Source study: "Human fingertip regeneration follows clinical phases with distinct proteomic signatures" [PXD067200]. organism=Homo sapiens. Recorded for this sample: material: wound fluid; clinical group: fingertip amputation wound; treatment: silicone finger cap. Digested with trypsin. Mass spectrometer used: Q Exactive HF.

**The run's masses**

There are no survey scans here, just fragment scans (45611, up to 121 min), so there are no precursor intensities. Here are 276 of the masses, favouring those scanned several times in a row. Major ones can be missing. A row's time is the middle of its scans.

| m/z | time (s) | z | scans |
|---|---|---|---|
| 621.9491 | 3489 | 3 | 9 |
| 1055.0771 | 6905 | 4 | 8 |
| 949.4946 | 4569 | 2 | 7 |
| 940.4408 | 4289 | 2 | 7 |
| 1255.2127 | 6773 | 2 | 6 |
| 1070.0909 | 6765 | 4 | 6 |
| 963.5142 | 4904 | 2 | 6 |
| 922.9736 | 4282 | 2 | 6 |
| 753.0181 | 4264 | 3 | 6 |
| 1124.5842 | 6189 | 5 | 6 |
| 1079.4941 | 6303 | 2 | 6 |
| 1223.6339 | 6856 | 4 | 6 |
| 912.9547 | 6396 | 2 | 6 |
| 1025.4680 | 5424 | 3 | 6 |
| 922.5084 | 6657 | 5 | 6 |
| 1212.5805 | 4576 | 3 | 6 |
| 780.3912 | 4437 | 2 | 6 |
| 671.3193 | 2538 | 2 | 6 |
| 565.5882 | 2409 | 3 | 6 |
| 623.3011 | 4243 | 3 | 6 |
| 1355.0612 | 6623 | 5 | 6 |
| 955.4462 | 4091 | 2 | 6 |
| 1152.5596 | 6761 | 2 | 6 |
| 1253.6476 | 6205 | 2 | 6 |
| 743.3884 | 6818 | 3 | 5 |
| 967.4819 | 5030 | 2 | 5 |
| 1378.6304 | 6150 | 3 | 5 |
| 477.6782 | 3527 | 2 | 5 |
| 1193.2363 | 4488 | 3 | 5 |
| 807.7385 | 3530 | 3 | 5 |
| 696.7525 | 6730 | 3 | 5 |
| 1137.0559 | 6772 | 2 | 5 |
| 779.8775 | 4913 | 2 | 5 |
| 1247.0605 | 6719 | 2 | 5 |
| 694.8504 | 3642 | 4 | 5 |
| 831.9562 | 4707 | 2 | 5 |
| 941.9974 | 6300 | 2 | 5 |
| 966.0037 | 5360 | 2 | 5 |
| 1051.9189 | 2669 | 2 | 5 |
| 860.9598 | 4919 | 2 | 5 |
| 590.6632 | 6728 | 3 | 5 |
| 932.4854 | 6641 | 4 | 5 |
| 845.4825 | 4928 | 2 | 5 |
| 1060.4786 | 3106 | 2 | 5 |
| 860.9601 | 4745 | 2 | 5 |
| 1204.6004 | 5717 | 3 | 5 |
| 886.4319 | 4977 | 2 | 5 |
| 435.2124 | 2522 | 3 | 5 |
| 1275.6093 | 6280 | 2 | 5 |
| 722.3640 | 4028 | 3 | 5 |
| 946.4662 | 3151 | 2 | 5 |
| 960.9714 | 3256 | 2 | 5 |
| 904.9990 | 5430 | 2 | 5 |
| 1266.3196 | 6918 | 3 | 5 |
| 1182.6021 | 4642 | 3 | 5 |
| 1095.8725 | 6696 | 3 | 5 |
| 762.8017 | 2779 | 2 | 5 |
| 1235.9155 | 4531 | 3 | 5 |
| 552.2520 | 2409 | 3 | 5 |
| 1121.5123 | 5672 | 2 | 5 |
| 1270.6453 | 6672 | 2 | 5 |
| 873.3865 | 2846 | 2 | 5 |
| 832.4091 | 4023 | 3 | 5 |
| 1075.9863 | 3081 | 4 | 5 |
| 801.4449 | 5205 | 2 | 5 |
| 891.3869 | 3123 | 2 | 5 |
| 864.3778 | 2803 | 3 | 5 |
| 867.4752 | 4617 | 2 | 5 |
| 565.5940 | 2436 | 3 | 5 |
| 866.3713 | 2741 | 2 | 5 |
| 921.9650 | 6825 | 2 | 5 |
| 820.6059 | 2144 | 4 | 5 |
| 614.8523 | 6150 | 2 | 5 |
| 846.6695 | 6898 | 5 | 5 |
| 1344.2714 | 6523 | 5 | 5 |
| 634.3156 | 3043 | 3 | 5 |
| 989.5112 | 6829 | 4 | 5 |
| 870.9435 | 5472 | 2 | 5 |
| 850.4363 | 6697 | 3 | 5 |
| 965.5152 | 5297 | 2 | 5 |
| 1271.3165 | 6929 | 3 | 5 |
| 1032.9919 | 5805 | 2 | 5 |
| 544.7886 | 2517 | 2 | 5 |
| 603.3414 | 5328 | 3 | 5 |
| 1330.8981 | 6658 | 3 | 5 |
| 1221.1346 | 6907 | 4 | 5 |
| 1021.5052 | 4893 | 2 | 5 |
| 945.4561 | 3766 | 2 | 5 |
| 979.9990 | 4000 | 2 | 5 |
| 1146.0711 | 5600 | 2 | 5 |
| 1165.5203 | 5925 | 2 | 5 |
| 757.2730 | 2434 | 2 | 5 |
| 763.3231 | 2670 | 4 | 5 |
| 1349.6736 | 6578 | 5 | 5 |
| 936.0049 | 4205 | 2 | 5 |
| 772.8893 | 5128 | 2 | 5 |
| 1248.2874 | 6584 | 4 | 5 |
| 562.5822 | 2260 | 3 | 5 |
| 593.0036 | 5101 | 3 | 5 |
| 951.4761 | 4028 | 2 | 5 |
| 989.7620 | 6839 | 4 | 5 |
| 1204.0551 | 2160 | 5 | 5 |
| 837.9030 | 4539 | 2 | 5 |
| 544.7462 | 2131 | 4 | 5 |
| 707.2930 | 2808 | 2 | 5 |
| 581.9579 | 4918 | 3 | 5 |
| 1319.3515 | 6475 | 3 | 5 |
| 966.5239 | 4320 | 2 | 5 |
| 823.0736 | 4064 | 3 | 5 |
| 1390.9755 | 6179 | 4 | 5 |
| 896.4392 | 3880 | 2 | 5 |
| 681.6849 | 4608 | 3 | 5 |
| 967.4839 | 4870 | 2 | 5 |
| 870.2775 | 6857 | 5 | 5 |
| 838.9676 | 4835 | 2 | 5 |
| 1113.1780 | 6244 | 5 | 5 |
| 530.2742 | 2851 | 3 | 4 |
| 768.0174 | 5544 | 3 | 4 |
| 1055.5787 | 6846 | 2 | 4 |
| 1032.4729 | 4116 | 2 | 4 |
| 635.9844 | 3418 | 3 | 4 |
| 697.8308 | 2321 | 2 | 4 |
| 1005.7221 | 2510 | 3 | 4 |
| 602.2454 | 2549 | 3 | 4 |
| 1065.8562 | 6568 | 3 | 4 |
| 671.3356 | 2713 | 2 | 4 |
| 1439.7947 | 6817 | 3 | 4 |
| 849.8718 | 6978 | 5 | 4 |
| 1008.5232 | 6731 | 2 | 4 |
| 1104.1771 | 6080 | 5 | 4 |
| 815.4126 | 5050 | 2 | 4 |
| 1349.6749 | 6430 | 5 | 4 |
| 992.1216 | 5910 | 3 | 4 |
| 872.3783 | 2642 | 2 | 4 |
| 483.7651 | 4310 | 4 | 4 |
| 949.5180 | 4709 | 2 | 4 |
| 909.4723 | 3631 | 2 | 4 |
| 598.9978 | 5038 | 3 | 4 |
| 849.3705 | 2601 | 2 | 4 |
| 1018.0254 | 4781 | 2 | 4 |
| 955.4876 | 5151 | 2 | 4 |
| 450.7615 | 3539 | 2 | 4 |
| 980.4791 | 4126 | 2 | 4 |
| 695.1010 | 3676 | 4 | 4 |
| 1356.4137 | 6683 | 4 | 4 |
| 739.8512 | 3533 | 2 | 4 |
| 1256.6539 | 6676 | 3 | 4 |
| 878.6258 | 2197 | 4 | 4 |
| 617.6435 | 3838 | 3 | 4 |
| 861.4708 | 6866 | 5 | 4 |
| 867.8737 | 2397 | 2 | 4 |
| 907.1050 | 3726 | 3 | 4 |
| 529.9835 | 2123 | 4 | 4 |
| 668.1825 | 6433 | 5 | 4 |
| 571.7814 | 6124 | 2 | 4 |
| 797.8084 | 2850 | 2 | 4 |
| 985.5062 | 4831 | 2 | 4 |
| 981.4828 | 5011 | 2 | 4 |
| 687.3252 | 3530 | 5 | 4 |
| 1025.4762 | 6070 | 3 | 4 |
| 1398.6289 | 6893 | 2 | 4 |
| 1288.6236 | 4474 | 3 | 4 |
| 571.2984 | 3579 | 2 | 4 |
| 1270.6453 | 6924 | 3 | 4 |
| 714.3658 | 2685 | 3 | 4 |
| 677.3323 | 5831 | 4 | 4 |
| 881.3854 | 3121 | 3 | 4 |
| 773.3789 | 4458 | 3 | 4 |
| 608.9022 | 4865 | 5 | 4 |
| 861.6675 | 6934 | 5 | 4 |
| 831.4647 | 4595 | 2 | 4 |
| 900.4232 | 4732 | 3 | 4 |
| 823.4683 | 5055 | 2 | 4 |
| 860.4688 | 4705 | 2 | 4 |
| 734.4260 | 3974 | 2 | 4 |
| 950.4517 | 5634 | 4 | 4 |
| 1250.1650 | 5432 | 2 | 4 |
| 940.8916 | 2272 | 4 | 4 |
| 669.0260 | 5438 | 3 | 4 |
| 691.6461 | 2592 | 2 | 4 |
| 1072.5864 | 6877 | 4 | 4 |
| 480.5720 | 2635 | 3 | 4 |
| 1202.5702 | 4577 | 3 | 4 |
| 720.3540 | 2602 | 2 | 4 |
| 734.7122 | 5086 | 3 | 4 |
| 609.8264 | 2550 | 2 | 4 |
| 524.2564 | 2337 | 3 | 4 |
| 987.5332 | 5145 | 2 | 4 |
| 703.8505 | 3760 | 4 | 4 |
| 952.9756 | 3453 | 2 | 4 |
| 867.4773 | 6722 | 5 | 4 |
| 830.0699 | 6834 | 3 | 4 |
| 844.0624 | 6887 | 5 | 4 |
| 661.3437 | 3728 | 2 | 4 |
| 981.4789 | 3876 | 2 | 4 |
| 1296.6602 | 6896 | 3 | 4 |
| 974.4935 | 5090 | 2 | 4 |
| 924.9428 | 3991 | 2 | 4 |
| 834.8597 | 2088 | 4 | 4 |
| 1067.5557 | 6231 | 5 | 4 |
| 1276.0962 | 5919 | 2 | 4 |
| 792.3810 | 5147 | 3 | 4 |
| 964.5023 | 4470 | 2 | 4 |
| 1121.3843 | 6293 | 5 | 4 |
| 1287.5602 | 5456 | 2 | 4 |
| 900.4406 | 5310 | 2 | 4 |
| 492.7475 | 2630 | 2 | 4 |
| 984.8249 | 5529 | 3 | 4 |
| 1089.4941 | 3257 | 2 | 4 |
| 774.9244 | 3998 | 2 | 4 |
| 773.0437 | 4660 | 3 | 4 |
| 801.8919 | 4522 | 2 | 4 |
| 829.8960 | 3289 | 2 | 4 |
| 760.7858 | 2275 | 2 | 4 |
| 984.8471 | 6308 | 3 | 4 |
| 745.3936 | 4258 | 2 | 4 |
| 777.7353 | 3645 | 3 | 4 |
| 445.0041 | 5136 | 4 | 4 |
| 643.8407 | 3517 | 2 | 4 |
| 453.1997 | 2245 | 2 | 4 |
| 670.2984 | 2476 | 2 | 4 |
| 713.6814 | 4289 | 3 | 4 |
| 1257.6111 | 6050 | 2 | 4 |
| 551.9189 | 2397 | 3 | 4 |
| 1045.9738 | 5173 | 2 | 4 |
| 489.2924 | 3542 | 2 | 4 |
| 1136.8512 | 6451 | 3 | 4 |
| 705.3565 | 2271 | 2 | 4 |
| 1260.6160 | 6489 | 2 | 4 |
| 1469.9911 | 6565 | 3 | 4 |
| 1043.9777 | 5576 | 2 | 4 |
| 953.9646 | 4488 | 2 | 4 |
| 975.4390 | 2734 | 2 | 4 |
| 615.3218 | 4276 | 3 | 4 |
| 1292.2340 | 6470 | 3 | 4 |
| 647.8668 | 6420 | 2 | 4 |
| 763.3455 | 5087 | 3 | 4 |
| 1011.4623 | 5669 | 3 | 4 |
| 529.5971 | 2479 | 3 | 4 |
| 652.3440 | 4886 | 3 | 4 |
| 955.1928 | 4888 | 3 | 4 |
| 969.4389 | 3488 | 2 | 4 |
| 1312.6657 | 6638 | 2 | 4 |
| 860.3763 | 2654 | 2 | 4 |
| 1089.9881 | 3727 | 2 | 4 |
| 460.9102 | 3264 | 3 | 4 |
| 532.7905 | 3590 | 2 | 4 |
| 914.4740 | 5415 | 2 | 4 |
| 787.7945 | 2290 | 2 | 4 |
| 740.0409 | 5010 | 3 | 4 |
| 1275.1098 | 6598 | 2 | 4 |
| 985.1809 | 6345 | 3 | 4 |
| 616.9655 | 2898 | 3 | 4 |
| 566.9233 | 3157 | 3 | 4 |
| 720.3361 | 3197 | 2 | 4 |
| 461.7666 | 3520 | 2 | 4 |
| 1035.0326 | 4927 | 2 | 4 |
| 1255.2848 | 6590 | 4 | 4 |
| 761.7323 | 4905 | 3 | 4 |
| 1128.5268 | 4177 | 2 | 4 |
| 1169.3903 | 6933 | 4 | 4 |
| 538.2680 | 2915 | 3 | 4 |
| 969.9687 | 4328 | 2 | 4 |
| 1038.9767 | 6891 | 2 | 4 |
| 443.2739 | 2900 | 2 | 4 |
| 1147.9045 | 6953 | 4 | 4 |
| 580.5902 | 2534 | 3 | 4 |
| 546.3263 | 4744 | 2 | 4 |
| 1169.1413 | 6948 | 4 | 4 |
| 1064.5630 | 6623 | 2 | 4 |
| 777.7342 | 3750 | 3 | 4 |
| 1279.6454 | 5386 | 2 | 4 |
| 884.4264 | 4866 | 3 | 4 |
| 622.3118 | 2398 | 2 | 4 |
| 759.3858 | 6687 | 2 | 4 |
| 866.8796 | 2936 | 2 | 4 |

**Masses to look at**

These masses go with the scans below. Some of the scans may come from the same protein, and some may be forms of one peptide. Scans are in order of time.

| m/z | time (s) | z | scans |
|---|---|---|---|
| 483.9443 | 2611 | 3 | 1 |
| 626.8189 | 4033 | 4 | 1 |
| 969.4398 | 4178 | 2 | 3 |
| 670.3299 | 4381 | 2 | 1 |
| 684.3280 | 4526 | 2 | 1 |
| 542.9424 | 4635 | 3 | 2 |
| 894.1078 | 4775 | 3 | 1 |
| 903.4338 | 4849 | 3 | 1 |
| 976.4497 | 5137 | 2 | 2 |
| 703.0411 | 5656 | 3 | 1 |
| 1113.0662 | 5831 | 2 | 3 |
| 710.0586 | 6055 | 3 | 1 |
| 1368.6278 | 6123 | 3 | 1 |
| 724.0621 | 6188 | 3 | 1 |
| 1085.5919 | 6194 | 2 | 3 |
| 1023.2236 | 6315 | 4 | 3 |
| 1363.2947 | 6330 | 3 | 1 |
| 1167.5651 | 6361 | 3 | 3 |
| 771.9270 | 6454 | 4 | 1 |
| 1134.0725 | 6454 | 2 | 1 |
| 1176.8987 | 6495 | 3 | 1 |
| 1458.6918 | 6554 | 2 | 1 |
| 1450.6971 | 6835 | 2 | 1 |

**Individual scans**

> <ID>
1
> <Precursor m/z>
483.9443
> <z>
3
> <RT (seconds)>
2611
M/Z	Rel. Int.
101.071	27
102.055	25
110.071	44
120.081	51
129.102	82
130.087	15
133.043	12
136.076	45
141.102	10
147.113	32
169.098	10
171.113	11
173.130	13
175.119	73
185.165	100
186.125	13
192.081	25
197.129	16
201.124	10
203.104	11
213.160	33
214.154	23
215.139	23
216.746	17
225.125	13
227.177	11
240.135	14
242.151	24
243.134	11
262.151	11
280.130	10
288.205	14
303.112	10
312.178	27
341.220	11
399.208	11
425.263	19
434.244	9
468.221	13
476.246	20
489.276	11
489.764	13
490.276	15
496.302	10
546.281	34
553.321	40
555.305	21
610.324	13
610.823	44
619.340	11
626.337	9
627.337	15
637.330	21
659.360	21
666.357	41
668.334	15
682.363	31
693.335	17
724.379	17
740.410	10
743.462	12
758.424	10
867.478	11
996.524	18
Assignments: immonium Q 101.071 | immonium E 102.055 | immonium H 110.071 | y_1 175.119 | a_2 185.165 | b_2 213.160 | int(GAI) 242.151 | y_2 312.178 | b_3 341.220 | y_3 425.263 | y_7++ 434.244 | y_8-H2O++ 489.764 | y_4 496.302 | y_5 553.321 | y_9++ 555.305 | y_10-NH3++ 610.823 | y_10++ 619.340 | y_6 682.363 | y_7 867.478 | y_8 996.524
Matches: {"VLQIEK(+57.02)EGAIHR": 0.90}
Source protein: Complement C4-B (C4B, P0C0L5) (or a close relative)

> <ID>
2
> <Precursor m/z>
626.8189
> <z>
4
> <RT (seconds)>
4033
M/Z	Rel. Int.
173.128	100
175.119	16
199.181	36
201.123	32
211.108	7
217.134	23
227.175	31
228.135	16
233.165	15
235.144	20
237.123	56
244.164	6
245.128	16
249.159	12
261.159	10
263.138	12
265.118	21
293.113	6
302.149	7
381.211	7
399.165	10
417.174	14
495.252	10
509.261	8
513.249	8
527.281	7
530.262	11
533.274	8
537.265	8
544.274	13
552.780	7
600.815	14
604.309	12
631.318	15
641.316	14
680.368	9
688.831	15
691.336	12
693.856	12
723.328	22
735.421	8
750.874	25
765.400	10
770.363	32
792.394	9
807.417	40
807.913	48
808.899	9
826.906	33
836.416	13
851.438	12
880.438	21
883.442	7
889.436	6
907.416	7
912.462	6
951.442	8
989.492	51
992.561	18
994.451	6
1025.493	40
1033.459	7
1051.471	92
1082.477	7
Assignments: none
Matches: unassigned

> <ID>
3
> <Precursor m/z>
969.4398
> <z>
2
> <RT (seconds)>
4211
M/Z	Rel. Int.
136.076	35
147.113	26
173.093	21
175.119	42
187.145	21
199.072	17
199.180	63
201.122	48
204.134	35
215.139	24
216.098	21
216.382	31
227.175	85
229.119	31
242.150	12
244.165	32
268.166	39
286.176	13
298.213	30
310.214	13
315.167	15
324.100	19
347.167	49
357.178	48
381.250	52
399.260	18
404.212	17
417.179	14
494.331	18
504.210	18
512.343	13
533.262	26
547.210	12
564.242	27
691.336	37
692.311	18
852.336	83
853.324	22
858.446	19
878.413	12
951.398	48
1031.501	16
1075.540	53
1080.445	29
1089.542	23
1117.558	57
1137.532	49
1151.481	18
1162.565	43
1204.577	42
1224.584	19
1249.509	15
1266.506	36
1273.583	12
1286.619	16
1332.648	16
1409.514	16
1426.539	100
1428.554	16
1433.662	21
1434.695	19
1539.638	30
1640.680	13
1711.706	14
Assignments: y_1 147.113 | int(AT) 173.093 | int(TL-CO) 187.145 | a_2 199.180 | int(EV-CO) 201.122 | y_2 204.134 | int(TL) 215.139 | b_2 227.175 | int(EV) 229.119 | int(LAT-H2O) 268.166 | int(LAT) 286.176 | b_3 298.213 | y_3-H2O 315.167 | b_4-H2O 381.250 | b_4 399.260 | y_4 404.212 | b_5-H2O 494.331 | b_5 512.343 | y_5 564.242 | y_6 692.311 | y_7 852.336 | b_8 858.446 | y_8 951.398 | y_9 1080.445 | y_10 1151.481 | y_11 1266.506 | y_12-NH3 1409.514 | y_12 1426.539 | y_13 1539.638 | y_14 1640.680 | y_15 1711.706
Matches: {"LLATLC(+57.02)S(+27.99)AEVC(+57.02)QC(+57.02)AEGK": 0.90}
Source protein: Complement C4-B (C4B, P0C0L5) (or a close relative)

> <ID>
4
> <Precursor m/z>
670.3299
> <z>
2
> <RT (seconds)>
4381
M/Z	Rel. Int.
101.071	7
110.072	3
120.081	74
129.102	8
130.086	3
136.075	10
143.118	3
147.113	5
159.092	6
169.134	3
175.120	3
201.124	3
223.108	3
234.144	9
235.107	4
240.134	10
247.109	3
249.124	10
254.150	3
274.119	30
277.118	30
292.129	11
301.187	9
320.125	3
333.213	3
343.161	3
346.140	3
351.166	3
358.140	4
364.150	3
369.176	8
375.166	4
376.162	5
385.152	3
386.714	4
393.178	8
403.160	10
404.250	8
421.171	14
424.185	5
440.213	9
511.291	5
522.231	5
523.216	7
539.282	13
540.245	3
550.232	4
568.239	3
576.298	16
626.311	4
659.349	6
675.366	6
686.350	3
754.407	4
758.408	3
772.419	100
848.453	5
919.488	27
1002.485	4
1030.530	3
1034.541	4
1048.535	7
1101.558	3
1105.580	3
Assignments: immonium F 120.081 | y_1-H2O 129.102 | y_1-NH3 130.086 | y_1 147.113 | y_2 234.144 | int(SF) 235.107 | int(FE-CO) 249.124 | int(PVG) 254.150 | b_3-H2O 274.119 | int(FE) 277.118 | b_3 292.129 | y_3 333.213 | int(VGDA) 343.161 | int(SFE-H2O) 346.140 | int(SFE) 364.150 | int(PVGD) 369.176 | y_8++ 386.714 | a_4 393.178 | b_4-H2O 403.160 | y_4 404.250 | b_4 421.171 | int(FEF) 424.185 | int(PVGDA) 440.213 | int(PVGDAV) 539.282 | a_5 540.245 | b_5-H2O 550.232 | b_5 568.239 | y_6 576.298 | y_7 675.366 | y_8-H2O 754.407 | y_8 772.419 | y_9 919.488 | y_10 1048.535
Matches: {"GSFEFPVGDAVSK": 0.99}
Source protein: Complement C4-B (C4B, P0C0L5) (or a close relative)

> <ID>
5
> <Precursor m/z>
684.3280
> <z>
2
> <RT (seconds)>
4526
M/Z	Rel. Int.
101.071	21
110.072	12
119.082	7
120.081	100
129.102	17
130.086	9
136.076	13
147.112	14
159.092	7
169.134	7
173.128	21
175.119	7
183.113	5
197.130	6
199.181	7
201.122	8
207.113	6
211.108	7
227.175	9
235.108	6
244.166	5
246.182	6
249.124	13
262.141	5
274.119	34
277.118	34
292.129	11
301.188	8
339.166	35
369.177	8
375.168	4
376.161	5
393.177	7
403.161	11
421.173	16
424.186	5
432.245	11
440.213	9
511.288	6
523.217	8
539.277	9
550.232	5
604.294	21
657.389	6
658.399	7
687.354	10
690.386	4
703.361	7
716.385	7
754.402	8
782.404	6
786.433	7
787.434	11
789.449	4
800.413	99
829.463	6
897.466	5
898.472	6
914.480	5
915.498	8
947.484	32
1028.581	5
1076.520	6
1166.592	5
Against scan 4, the neutral mass is about 28.00 Da heavier. Shared peaks include scan 4's b_3, b_4 and y_1. Shifted by that mass: scan 4's y_2 to 262.141, y_4 to 432.245, y_6 to 604.294, y_7 to 703.361, y_8 to 800.413.
Assignments: immonium F 120.081 | y_1-H2O 129.102 | y_1-NH3 130.086 | y_1 147.112 | int(PV-CO) 169.134 | int(PV) 197.130 | int(SF-CO) 207.113 | int(SF) 235.108 | int(FE-CO) 249.124 | y_2 262.141 | b_3-H2O 274.119 | int(FE) 277.118 | b_3 292.129 | int(PVGD) 369.177 | a_4 393.177 | b_4-H2O 403.161 | b_4 421.173 | int(FEF) 424.186 | y_4 432.245 | int(PVGDA) 440.213 | b_5-H2O 550.232 | y_6 604.294 | y_7 703.361 | y_8-H2O 782.404 | y_8 800.413 | y_9 947.484 | y_10 1076.520
Matches: {"GSFEFPVGDAVS(+27.99)K": 0.90}
Source protein: Complement C4-B (C4B, P0C0L5) (or a close relative)

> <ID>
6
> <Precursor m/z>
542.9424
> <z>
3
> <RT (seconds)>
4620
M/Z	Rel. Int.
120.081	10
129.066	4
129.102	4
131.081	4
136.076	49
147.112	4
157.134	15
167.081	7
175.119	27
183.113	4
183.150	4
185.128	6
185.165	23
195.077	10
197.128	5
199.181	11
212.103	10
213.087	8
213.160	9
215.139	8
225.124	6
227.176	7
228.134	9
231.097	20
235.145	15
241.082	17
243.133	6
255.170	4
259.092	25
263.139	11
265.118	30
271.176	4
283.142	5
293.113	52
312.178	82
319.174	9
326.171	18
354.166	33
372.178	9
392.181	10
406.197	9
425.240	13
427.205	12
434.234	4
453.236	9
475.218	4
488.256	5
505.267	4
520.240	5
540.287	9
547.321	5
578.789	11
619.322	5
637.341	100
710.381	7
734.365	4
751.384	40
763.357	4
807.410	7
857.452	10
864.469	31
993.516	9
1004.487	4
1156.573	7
Assignments: immonium Y 136.076 | y_1 175.119 | int(LV-CO) 185.165 | int(NP) 212.103 | int(LV) 213.160 | int(EL-CO) 215.139 | int(EL-H2O) 225.124 | int(LN) 228.134 | a_2 231.097 | int(VY-CO) 235.145 | b_2-H2O 241.082 | int(EL) 243.133 | b_2 259.092 | int(VY) 263.139 | int(YE-CO) 265.118 | int(YE) 293.113 | y_2 312.178 | y_5++ 319.174 | int(PLD) 326.171 | b_3-H2O 354.166 | b_3 372.178 | int(VYE) 392.181 | int(YEL) 406.197 | y_3 427.205 | b_4-H2O 453.236 | y_8-H2O++ 488.256 | int(ELVY) 505.267 | int(YELN) 520.240 | y_4 540.287 | y_9++ 578.789 | y_5 637.341 | y_6 751.384 | b_6 763.357 | y_7 864.469 | y_8 993.516 | y_9 1156.573
Matches: {"EELVYELNPLDHR": 0.99}
Source protein: Complement C4-B (C4B, P0C0L5) (or a close relative)

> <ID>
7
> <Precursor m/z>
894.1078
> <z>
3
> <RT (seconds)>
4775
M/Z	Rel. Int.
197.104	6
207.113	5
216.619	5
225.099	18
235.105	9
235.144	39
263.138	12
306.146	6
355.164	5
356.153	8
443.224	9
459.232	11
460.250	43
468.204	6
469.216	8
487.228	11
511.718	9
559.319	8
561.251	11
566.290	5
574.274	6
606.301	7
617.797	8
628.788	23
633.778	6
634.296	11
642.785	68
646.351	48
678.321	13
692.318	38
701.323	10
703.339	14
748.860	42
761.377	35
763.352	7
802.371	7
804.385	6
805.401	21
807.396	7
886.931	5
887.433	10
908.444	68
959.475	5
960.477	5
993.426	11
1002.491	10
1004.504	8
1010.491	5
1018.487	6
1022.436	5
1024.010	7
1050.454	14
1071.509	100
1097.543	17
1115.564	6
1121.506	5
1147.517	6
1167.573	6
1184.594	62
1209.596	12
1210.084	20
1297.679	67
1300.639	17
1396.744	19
Assignments: int(SH-CO) 197.104 | int(SH) 225.099 | a_2 235.144 | b_2 263.138 | y_4-NH3 443.224 | a_4 459.232 | y_4 460.250 | b_4-H2O 469.216 | b_4 487.228 | y_5 559.319 | a_5 606.301 | b_11-H2O++ 633.778 | b_5 634.296 | b_11++ 642.785 | y_6 646.351 | b_12++ 692.318 | b_13++ 748.860 | y_7 761.377 | b_14++ 805.401 | b_15++ 886.931 | b_15++ iso1 887.433 | y_8 908.444 | b_16++ 960.477 | b_8 993.426 | y_18++ 1024.010 | b_9 1050.454 | y_9 1071.509 | y_19++ 1097.543 | y_10-NH3 1167.573 | y_10 1184.594 | y_21++ 1209.596 | b_21++ 1210.084 | y_11 1297.679 | y_12 1396.744
Matches: {"YVSHFETEGPHVLLYFDSVPTSR": 0.99}
Source protein: Complement C4-B (C4B, P0C0L5) (or a close relative)

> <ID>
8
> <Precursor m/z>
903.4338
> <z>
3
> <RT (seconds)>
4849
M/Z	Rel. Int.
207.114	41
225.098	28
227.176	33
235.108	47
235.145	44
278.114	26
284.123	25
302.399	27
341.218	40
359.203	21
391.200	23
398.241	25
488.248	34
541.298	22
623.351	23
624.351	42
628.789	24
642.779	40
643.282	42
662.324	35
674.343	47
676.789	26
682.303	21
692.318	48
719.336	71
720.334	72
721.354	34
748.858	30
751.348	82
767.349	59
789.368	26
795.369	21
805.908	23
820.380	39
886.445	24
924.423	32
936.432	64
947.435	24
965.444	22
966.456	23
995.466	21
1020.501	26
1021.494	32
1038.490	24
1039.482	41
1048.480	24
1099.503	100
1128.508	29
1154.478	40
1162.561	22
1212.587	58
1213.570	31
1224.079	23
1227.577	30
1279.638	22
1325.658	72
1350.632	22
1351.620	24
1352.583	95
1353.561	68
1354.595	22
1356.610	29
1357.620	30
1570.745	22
Assignments: b_4-H2O++ 235.108 | a_2 235.145 | int(EGP) 284.123 | y_4 488.248 | b_11++ 642.779 | b_11++ iso1 643.282 | y_6 674.343 | b_12++ 692.318 | b_13++ 748.858 | y_7 789.368 | y_8 936.432 | y_9 1099.503 | y_10 1212.587 | y_11 1325.658
Matches: {"YVSHFETEGPHVLLYFDSVPTS(+27.99)R": 0.20, "YVSHFETEGPHVLLYFDSVPT(+27.99)SR": 0.15}
The peaks do not settle the modification site.
Source protein: Complement C4-B (C4B, P0C0L5) (or a close relative), if the peptide is right

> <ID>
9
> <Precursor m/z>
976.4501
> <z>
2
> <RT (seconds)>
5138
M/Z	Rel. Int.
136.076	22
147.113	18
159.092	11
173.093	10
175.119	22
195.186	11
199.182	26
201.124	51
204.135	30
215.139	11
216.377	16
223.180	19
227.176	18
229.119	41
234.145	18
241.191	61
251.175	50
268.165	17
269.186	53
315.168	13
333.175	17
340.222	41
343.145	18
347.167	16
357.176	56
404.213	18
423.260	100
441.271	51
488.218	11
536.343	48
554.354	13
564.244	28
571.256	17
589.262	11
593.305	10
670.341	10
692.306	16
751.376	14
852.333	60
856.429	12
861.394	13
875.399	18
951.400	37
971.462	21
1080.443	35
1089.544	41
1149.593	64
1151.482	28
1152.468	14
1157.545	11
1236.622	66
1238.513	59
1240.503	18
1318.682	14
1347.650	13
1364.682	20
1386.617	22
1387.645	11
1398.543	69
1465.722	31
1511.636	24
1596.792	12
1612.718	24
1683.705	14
Compared with scan 3, this peptide measures about 14.02 Da heavier. Shared peaks include that scan's y_2, y_4, y_5, y_6, y_7, y_8, y_9 and y_10.
Assignments: y_1 147.113 | int(AT) 173.093 | int(EV-CO) 201.124 | y_2 204.135 | int(TL) 215.139 | int(EV) 229.119 | a_2 241.191 | b_2-H2O 251.175 | b_2 269.186 | y_3-H2O 315.168 | y_3 333.175 | b_3 340.222 | y_4 404.213 | b_4-H2O 423.260 | b_4 441.271 | b_5-H2O 536.343 | b_5 554.354 | y_5 564.244 | y_6 692.306 | y_7 852.333 | y_8 951.400 | y_9 1080.443 | y_10 1151.482 | y_11 1238.513 | y_12 1398.543 | y_13 1511.636 | y_15 1683.705
Matches: {"(+42.01)-LLATLC(+57.02)SAEVC(+57.02)QC(+57.02)AEGK": 0.85}
Source protein: Complement C4-B (C4B, P0C0L5) (or a close relative)

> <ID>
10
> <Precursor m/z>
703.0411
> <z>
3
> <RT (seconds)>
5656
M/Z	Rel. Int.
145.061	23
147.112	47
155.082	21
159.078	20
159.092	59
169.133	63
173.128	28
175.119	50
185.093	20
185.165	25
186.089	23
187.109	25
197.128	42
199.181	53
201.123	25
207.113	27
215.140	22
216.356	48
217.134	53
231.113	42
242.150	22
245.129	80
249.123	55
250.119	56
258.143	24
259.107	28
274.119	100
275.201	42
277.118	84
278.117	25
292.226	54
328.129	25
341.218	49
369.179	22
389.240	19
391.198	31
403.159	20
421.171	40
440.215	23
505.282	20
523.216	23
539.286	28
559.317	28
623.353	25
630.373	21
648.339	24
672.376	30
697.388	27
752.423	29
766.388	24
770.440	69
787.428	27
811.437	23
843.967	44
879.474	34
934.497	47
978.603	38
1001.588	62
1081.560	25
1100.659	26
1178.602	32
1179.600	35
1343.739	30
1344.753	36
Against scan 4, the neutral mass is about 767.46 Da heavier. The peaks in common include scan 4's b_4 and y_1. Moved by the same mass, divided by the ion's charge: scan 4's y_2 to 1001.588 (y_8 here), y_3 to 1100.659 (y_9 here), y_6 to 1343.739 (y_12 here), y_8++ to 770.440 (y_14++ here).
Assignments: b_2 145.061 | y_1 147.112 | y_2-H2O 258.143 | b_3-H2O 274.119 | int(VLQ) 341.218 | y_3 389.240 | b_4-H2O 403.159 | b_4 421.171 | y_5 630.373 | y_12++ 672.376 | y_14++ 770.440 | y_15++ 843.967 | y_8 1001.588 | y_9 1100.659 | y_12 1343.739 | y_12 iso1 1344.753
Matches: {"GSFEFPVGDAVSK(+57.02)VLQIEK": 0.70}
Source protein: Complement C4-B (C4B, P0C0L5) (or a close relative), if the peptide is right

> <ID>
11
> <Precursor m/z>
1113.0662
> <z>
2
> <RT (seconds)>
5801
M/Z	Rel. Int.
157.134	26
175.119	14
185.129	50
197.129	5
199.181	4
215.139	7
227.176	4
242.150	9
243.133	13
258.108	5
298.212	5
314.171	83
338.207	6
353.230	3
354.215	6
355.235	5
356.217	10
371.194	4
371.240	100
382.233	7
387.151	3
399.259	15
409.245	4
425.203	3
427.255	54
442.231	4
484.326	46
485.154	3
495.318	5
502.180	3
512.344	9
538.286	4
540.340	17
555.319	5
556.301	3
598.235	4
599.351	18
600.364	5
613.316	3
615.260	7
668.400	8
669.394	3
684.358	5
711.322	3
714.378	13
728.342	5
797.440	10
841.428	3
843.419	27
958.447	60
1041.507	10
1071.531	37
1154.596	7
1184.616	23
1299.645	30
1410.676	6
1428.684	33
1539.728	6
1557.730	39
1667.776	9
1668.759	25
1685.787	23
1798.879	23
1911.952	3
Assignments: a_2 157.134 | y_1 175.119 | b_2 185.129 | int(PV) 197.129 | int(IL-CO) 199.181 | int(LE-CO) 215.139 | int(IL) 227.176 | int(LQ) 242.150 | int(LE) 243.133 | int(QE) 258.108 | b_3 314.171 | int(LEI-H2O) 338.207 | y_3-H2O 353.230 | y_3-NH3 354.215 | int(ILQ) 355.235 | int(LEI) 356.217 | int(LQE) 371.194 | y_3 371.240 | int(QEE) 387.151 | a_4 399.259 | b_4-H2O 409.245 | b_4 427.255 | y_4 484.326 | int(QEED) 502.180 | a_5 512.344 | b_5 540.340 | y_5 599.351 | b_6 668.400 | y_6 714.378 | b_7 797.440 | y_7 843.419 | y_8 958.447 | b_9 1041.507 | y_9 1071.531 | b_10 1154.596 | y_10 1184.616 | y_11 1299.645 | y_12-H2O 1410.676 | y_12 1428.684 | y_13-H2O 1539.728 | y_13 1557.730 | y_14-H2O 1667.776 | y_14-NH3 1668.759 | y_14 1685.787 | y_15 1798.879 | y_16 1911.952
Matches: {"ALEILQEEDLIDEDDIPVR": 0.99}
Source protein: Complement C4-B (C4B, P0C0L5) (or a close relative)

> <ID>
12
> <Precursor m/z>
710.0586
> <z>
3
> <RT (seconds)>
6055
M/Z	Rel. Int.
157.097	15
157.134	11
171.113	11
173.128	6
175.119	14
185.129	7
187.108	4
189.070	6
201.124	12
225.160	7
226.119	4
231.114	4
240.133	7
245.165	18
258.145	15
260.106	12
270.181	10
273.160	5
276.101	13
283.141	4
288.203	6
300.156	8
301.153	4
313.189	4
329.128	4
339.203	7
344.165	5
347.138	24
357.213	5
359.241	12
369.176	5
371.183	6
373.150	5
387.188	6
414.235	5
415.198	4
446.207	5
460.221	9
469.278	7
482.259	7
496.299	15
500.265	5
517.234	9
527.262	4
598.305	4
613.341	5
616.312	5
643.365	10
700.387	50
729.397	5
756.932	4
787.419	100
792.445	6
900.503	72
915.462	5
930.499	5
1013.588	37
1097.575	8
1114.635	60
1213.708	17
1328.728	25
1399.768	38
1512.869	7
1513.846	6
Assignments: b_2 157.097 | int(AI-CO) 157.134 | int(GL) 171.113 | int(LS-CO) 173.128 | y_1 175.119 | int(AI) 185.129 | int(GM) 189.070 | int(LS) 201.124 | int(GLS-H2O) 240.133 | int(GLS) 258.145 | int(GMA) 260.106 | b_3 270.181 | int(SGM) 276.101 | y_2 288.203 | int(IAD) 300.156 | b_4-H2O 339.203 | int(SGMA) 347.138 | b_4 357.213 | y_3 359.241 | int(ADVT) 387.188 | b_5 414.235 | y_4 496.299 | b_6-H2O 527.262 | b_7-H2O 598.305 | b_7 616.312 | y_5 643.365 | y_6 700.387 | b_8 729.397 | y_14++ 756.932 | y_7 787.419 | y_15++ 792.445 | y_8 900.503 | b_10 915.462 | y_9 1013.588 | b_12-H2O 1097.575 | y_10 1114.635 | y_11 1213.708 | y_12 1328.728 | y_13 1399.768
Matches: {"VGLSGMAIADVTLLSGFHALR": 0.99}
Source protein: Complement C4-B (C4B, P0C0L5) (or a close relative)

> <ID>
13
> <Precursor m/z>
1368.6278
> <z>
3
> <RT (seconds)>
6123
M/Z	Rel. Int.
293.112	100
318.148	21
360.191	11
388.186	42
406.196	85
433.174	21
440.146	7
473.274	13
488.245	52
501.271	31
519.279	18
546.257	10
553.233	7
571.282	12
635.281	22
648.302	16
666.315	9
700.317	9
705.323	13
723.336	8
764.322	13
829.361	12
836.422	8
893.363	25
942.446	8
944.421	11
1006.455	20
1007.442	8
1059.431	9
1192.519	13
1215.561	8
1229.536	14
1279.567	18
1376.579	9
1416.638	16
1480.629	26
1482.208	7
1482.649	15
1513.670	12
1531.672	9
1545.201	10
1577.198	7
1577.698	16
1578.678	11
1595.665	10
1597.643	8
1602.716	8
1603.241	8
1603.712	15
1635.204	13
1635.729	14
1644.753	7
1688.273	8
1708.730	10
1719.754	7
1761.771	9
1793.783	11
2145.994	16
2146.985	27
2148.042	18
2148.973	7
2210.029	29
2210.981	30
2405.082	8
Assignments: b_2 293.112 | y_5++ 318.148 | b_3-H2O 388.186 | b_3 406.196 | int(M(+15.99)GLD) 433.174 | y_4 488.245 | b_4-H2O 501.271 | b_4 519.279 | y_5-CH4SO 571.282 | y_5 635.281 | b_5-H2O 648.302 | b_5 666.315 | b_6-H2O 705.323 | b_6 723.336 | y_6 764.322 | y_7-CH4SO 829.361 | b_7 836.422 | y_7 893.363 | y_8-CH4SO 942.446 | y_8 1006.455 | y_9 1192.519 | y_10-CH4SO 1215.561 | y_10 1279.567 | y_11-NH3 1376.579 | y_12-CH4SO 1416.638 | y_12 1480.629 | y_27-CH4SO++ 1545.201 | y_27++ 1577.198 | y_27++ iso1 1577.698 | y_13 1595.665 | y_14-CH4SO 1644.753 | y_14 1708.730 | y_30++ 1719.754 | y_18-CH4SO 2145.994 | y_18-CH4SO iso1 2146.985 | y_18 2210.029
Matches: {"EYLIM(+15.99)GLDGATYDLEGHPQYLLDSNSWIEEM(+15.99)PSER": 0.99}
Source protein: Complement C4-B (C4B, P0C0L5) (or a close relative)

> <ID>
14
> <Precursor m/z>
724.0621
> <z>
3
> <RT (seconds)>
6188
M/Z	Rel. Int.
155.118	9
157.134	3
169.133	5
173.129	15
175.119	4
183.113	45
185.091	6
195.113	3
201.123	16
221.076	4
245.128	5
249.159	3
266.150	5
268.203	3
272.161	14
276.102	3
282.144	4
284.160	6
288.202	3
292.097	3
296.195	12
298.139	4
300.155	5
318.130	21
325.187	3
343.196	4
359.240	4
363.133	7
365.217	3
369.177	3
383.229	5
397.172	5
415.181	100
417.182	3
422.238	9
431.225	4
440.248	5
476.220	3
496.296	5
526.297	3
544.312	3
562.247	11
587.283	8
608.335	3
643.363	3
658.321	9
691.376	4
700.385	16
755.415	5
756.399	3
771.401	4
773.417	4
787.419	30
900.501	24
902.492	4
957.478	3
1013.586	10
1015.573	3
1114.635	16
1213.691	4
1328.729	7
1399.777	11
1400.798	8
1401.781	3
Against scan 12, this peptide measures about 42.01 Da heavier. Recurring here: scan 12's y_6, y_7, y_8, y_9, y_10, y_11, y_12 and y_13. Moved by the same mass: that scan's b_7 to 658.321, b_8 to 771.401, b_10 to 957.478.
Assignments: a_2 155.118 | int(LS-CO) 173.129 | y_1 175.119 | b_2 183.113 | int(LS) 201.123 | a_3 268.203 | int(GM(+15.99)A) 276.102 | y_2 288.202 | int(SGM(+15.99)) 292.097 | b_3 296.195 | int(IAD) 300.155 | y_3 359.240 | int(SGM(+15.99)A) 363.133 | b_4-H2O 365.217 | b_4 383.229 | b_5-H2O 422.238 | b_5 440.248 | y_4 496.296 | b_6 587.283 | y_5 643.363 | b_7 658.321 | y_13-H2O++ 691.376 | y_6 700.385 | b_8 771.401 | y_7 787.419 | y_8 900.501 | b_10 957.478 | y_9 1013.586 | y_10 1114.635 | y_11 1213.691 | y_12 1328.729 | y_13 1399.777
Matches: {"(+26.02)-VGLSGM(+15.99)AIADVTLLSGFHALR": 0.90}
Source protein: Complement C4-B (C4B, P0C0L5) (or a close relative)

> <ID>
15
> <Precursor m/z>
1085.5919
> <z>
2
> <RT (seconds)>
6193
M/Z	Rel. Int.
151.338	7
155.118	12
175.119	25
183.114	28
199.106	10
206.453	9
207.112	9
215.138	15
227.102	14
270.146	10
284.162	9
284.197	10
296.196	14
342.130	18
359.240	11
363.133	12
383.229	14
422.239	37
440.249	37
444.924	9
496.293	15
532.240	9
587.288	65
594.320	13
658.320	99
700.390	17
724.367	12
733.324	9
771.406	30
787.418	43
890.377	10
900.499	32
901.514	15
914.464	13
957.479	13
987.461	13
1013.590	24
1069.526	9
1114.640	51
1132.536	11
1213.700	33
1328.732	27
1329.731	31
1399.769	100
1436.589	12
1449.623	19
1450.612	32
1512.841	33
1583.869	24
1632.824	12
The same neutral mass as scan 14, in a different charge state and at about the same time. Recurring here: scan 14's y_6, y_7, y_8, y_9, y_10, y_11, y_12 and y_13.
Assignments: a_2 155.118 | y_1 175.119 | b_2 183.114 | int(TL) 215.138 | b_3 296.196 | y_3 359.240 | int(SGM(+15.99)A) 363.133 | b_4 383.229 | b_5-H2O 422.239 | b_5 440.249 | y_4 496.293 | b_6 587.288 | b_7-CH4SO 594.320 | b_7 658.320 | y_6 700.390 | b_8 771.406 | y_7 787.418 | y_8 900.499 | b_10 957.479 | y_9 1013.590 | y_10 1114.640 | y_11 1213.700 | y_12 1328.732 | y_12 iso1 1329.731 | y_13 1399.769 | y_14 1512.841 | y_15 1583.869
Matches: {"(+26.02)-VGLSGM(+15.99)AIADVTLLSGFHALR": 0.90}
Source protein: Complement C4-B (C4B, P0C0L5) (or a close relative)

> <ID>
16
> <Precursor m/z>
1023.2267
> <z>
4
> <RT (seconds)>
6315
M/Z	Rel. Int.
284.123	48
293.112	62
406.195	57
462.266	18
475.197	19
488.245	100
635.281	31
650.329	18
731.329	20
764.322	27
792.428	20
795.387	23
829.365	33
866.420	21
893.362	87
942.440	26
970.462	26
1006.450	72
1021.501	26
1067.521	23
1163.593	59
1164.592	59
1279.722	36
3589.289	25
Assignments: b_2 293.112 | b_3 406.195 | y_4 488.245 | y_5 635.281 | b_5 650.329 | y_6 764.322 | y_7-CH4SO 829.365 | y_7 893.362 | y_8 1006.450
Matches: {"EYLIMGLDGATYDLEGHPQYLLDSNSWIEEM(+15.99)PSER with an M+2 precursor": 0.55}
Source protein: Complement C4-B (C4B, P0C0L5) (or a close relative), if the peptide is right

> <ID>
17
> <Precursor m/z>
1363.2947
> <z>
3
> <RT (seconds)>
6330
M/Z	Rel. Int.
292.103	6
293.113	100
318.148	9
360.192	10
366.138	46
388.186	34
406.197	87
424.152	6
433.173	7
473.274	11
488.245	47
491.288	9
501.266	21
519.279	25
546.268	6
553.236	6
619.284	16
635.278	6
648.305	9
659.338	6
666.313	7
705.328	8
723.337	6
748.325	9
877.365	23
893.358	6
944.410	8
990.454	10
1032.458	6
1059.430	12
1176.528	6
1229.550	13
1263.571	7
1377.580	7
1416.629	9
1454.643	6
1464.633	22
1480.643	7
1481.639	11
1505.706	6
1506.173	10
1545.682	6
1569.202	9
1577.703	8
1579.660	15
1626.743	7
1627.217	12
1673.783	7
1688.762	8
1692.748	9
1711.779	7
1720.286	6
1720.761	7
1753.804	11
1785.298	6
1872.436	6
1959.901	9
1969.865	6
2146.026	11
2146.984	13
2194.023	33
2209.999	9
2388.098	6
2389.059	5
Relative to scan 13, this peptide measures about 16.00 Da lighter. The peaks in common include scan 13's b_2, b_3, b_4, b_5, b_6 and y_4. Shifted by that mass: that scan's y_5 to 619.284, y_6 to 748.325, y_7 to 877.365, y_8 to 990.454, y_9 to 1176.528.
Assignments: b_2 293.113 | int(IM(+15.99)G) 318.148 | b_3-H2O 388.186 | b_3 406.197 | int(M(+15.99)GLD) 433.173 | y_4 488.245 | a_4 491.288 | b_4-H2O 501.266 | b_4 519.279 | y_5 619.284 | b_5-H2O 648.305 | b_6-CH4SO 659.338 | b_5 666.313 | b_6-H2O 705.328 | b_6 723.337 | y_6 748.325 | y_7 877.365 | y_8 990.454 | y_9 1176.528 | y_10 1263.571 | y_24++ 1454.643 | y_12 1464.633 | y_27++ 1569.202 | y_13 1579.660 | y_28++ 1626.743 | y_14 1692.748 | y_30++ 1711.779 | y_31++ 1785.298 | y_18 2194.023 | y_20 2388.098
Matches: {"EYLIM(+15.99)GLDGATYDLEGHPQYLLDSNSWIEEMPSER": 0.99}
Source protein: Complement C4-B (C4B, P0C0L5) (or a close relative)

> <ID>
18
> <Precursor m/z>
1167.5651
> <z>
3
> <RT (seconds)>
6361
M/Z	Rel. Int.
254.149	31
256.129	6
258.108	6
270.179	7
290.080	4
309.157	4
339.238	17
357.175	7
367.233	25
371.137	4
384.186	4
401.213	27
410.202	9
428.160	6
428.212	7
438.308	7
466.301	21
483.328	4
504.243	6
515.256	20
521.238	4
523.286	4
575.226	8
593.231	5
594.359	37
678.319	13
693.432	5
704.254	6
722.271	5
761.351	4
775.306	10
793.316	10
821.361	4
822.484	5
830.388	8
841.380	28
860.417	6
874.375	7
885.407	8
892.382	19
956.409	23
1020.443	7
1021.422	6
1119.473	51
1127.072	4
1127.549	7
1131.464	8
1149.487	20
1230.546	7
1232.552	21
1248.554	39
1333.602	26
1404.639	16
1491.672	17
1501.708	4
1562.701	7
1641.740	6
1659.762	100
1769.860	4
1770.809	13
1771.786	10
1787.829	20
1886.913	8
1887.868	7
Assignments: int(PVG) 254.149 | int(PAS) 256.129 | int(QE) 258.108 | int(VGL) 270.179 | b_2 290.080 | int(VQE) 357.175 | int(PVGL) 367.233 | b_3-H2O 371.137 | y_3-NH3 384.186 | y_3 401.213 | b_4-H2O 428.160 | int(EAVQ) 428.212 | int(PVGLV) 466.301 | y_4 515.256 | b_5-H2O 575.226 | int(PVGLVQ) 594.359 | y_5 678.319 | b_7-H2O 775.306 | b_7 793.316 | y_14++ 830.388 | y_6 841.380 | b_8-H2O 874.375 | y_15-H2O++ 885.407 | b_8 892.382 | y_7 956.409 | b_9 1020.443 | y_8 1119.473 | b_10 1149.487 | b_11-H2O 1230.546 | y_9 1232.552 | b_11 1248.554 | y_10 1333.602 | y_11 1404.639 | y_12 1491.672 | b_14 1501.708 | y_13 1562.701 | y_14-H2O 1641.740 | y_14 1659.762 | y_15-NH3 1770.809 | y_15 1787.829
Matches: {"EC(+57.02)VGFEAVQEVPVGLVQPASATLYDYYNPER": 0.99}
Source protein: Complement C4-B (C4B, P0C0L5) (or a close relative)

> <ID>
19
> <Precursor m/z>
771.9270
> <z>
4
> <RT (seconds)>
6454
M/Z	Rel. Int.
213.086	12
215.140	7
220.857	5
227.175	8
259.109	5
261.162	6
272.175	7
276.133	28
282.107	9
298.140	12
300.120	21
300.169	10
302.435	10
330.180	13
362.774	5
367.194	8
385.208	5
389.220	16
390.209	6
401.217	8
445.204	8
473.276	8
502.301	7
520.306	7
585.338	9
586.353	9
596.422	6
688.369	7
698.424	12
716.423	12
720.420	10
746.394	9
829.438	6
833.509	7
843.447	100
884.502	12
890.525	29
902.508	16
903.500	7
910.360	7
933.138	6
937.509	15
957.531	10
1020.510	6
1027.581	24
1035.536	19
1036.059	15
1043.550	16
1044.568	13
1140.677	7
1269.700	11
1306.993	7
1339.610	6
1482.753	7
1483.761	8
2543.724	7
Assignments: b_2-NH3 259.109 | b_2 276.133 | int(PDS-H2O) 282.107 | int(PDS) 300.120 | b_3 389.220 | int(TLW) 401.217 | b_4 502.301 | y_4 520.306 | b_5-H2O 585.338 | b_6-H2O 698.424 | b_6 716.423 | y_6 720.420 | y_14++ 829.438 | y_7 833.509 | b_7-H2O 884.502 | y_8 890.525 | b_7 902.508 | y_9 1027.581 | y_18++ 1035.536 | y_10 1140.677 | y_11 1269.700
Matches: {"FQILTLWLPDSLTTWEIHGLSLSK(+57.02)TK": 0.65, "FQILTLWLPDSLTTWEIHGLSLSKTK(+57.02)": 0.05}
The peaks do not settle the modification site.
Source protein: Complement C4-B (C4B, P0C0L5) (or a close relative), if the peptide is right

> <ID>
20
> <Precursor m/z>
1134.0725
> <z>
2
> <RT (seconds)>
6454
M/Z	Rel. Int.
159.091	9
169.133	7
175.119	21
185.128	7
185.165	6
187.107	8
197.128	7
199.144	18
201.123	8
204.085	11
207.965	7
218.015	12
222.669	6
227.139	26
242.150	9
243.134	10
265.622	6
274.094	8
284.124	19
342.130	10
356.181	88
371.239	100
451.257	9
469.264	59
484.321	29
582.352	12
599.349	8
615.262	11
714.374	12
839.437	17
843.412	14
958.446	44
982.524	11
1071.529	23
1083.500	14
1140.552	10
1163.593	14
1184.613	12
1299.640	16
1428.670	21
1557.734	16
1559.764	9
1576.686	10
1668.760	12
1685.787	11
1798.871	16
Relative to scan 11, this peptide measures about 42.01 Da heavier. The peaks in common include that scan's y_8, y_9, y_10, y_11, y_12, y_13, y_14 and y_15. Moved by the same mass: scan 11's b_2 to 227.139, b_3 to 356.181, b_4 to 469.264, b_5 to 582.352, b_7 to 839.437.
Assignments: int(PV-CO) 169.133 | y_1 175.119 | int(PV) 197.128 | a_2 199.144 | b_2 227.139 | int(LQ) 242.150 | int(LE) 243.134 | b_3 356.181 | y_3 371.239 | b_4-H2O 451.257 | b_4 469.264 | y_4 484.321 | b_5 582.352 | y_5 599.349 | y_6 714.374 | b_7 839.437 | y_7 843.412 | y_8 958.446 | y_9 1071.529 | b_9 1083.500 | y_10 1184.613 | y_11 1299.640 | y_12 1428.670 | y_13 1557.734 | b_14 1668.760 | y_14 1685.787 | y_15 1798.871
Matches: {"(+42.01)-ALEILQEEDLIDEDDIPVR": 0.85}
Source protein: Complement C4-B (C4B, P0C0L5) (or a close relative)

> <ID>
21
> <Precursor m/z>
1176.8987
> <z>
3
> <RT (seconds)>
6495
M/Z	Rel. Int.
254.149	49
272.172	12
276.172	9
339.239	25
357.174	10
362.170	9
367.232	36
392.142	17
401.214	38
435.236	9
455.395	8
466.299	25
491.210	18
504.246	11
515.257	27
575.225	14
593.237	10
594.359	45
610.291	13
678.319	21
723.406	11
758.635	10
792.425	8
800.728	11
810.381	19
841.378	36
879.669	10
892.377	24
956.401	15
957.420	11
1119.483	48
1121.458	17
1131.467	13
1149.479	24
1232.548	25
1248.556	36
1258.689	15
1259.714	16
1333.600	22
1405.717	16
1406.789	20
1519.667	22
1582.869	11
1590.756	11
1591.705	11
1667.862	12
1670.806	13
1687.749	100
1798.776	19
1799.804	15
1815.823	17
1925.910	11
Against scan 18, the neutral mass is about 28.00 Da heavier. Recurring here: scan 18's y_3, y_4, y_5, y_6, y_7, y_8, y_9 and y_10. Moved by the same mass: scan 18's y_12 to 1519.667, y_14 to 1687.749, y_15 to 1815.823.
Assignments: int(PVG) 254.149 | int(VQE) 357.174 | int(PVGL) 367.232 | y_3 401.214 | int(PVGLV) 466.299 | y_4 515.257 | b_5-H2O 575.225 | b_5 593.237 | int(PVGLVQ) 594.359 | y_5 678.319 | y_6 841.378 | b_8 892.377 | y_7 956.401 | y_8 1119.483 | b_10-H2O 1131.467 | b_10 1149.479 | y_9 1232.548 | b_11 1248.556 | y_10 1333.600 | y_12 1519.667 | y_14 1687.749 | y_15-NH3 1798.776 | y_15 1815.823
Matches: {"EC(+57.02)VGFEAVQEVPVGLVQPAS(+27.99)ATLYDYYNPER": 0.85}
Source protein: Complement C4-B (C4B, P0C0L5) (or a close relative)

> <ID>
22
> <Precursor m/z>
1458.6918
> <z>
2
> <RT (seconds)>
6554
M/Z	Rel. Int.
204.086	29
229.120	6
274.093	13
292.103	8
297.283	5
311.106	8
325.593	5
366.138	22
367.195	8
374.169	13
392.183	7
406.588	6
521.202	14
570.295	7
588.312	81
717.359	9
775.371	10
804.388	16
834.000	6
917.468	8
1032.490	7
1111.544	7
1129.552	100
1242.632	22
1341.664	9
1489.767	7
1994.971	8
Assignments: b_2 229.120 | int(YM(+15.99)) 311.106 | b_3-H2O 374.169 | b_3 392.183 | b_4-H2O 521.202 | y_5-H2O 570.295 | y_5 588.312 | y_6 717.359 | y_7 804.388 | y_8 917.468 | y_9 1032.490 | y_10-H2O 1111.544 | y_10 1129.552 | y_11 1242.632
Matches: {"EVYM(+15.99)PSSIFQDDFVIPDISEPGTWK": 0.90}
Source protein: Complement C4-B (C4B, P0C0L5) (or a close relative)

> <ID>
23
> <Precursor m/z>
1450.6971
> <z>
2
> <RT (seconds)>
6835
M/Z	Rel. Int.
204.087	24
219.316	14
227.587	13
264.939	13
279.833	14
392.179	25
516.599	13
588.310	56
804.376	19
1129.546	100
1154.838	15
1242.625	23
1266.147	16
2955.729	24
Against scan 22, the neutral mass is about 15.99 Da lighter. Shared peaks include that scan's b_3, y_5, y_7, y_10 and y_11.
Assignments: b_3 392.179 | y_5 588.310 | y_7 804.376 | y_10 1129.546 | y_11 1242.625
Matches: {"EVYMPSSIFQDDFVIPDISEPGTWK": 0.60}
Source protein: Complement C4-B (C4B, P0C0L5) (or a close relative), if the peptide is right

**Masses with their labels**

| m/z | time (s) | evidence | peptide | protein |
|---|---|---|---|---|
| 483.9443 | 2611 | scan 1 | VLQIEK(+57.02)EGAIHR | C4B (or a close relative) |
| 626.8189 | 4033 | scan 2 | unknown | - |
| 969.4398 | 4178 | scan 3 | LLATLC(+57.02)S(+27.99)AEVC(+57.02)QC(+57.02)AEGK | C4B (or a close relative) |
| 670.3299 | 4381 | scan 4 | GSFEFPVGDAVSK | C4B (or a close relative) |
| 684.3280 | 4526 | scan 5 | GSFEFPVGDAVS(+27.99)K | C4B (or a close relative) |
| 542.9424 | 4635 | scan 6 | EELVYELNPLDHR | C4B (or a close relative) |
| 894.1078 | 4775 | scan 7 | YVSHFETEGPHVLLYFDSVPTSR | C4B (or a close relative) |
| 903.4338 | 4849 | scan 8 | YVSHFETEGPHVLLYFDSVPTS(+27.99)R (only a guess) | C4B (or a close relative), if the peptide is right |
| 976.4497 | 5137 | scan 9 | (+42.01)-LLATLC(+57.02)SAEVC(+57.02)QC(+57.02)AEGK | C4B (or a close relative) |
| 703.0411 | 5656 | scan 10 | GSFEFPVGDAVSK(+57.02)VLQIEK (uncertain) | C4B (or a close relative), if the peptide is right |
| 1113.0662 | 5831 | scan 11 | ALEILQEEDLIDEDDIPVR | C4B (or a close relative) |
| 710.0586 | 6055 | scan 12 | VGLSGMAIADVTLLSGFHALR | C4B (or a close relative) |
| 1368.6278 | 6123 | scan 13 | EYLIM(+15.99)GLDGATYDLEGHPQYLLDSNSWIEEM(+15.99)PSER | C4B (or a close relative) |
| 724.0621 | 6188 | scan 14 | (+26.02)-VGLSGM(+15.99)AIADVTLLSGFHALR | C4B (or a close relative) |
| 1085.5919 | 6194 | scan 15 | (+26.02)-VGLSGM(+15.99)AIADVTLLSGFHALR | C4B (or a close relative) |
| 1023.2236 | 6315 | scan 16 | EYLIMGLDGATYDLEGHPQYLLDSNSWIEEM(+15.99)PSER with an M+2 precursor (uncertain) | C4B (or a close relative), if the peptide is right |
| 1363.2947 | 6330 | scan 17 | EYLIM(+15.99)GLDGATYDLEGHPQYLLDSNSWIEEMPSER | C4B (or a close relative) |
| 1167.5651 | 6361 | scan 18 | EC(+57.02)VGFEAVQEVPVGLVQPASATLYDYYNPER | C4B (or a close relative) |
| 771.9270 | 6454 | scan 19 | FQILTLWLPDSLTTWEIHGLSLSK(+57.02)TK (uncertain) | C4B (or a close relative), if the peptide is right |
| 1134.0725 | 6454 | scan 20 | (+42.01)-ALEILQEEDLIDEDDIPVR | C4B (or a close relative) |
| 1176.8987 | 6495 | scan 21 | EC(+57.02)VGFEAVQEVPVGLVQPAS(+27.99)ATLYDYYNPER | C4B (or a close relative) |
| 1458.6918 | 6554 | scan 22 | EVYM(+15.99)PSSIFQDDFVIPDISEPGTWK | C4B (or a close relative) |
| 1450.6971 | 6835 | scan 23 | EVYMPSSIFQDDFVIPDISEPGTWK (uncertain) | C4B (or a close relative), if the peptide is right |

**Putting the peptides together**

- Scans 1, 3, 4, 5, 6, 7, 9, 11, 12, 13, 14, 15, 17, 18, 20, 21 and 22: 10 peptides of Complement C4-B (C4B, P0C0L5). These scans cover residues 190-214, 757-775, 917-954, 1478-1498, 1511-1564, 1578-1594 and 1682-1716 of its 1744 residues. Each could also come from a close relative. Scans 8, 10, 16, 19 and 23 may belong here too.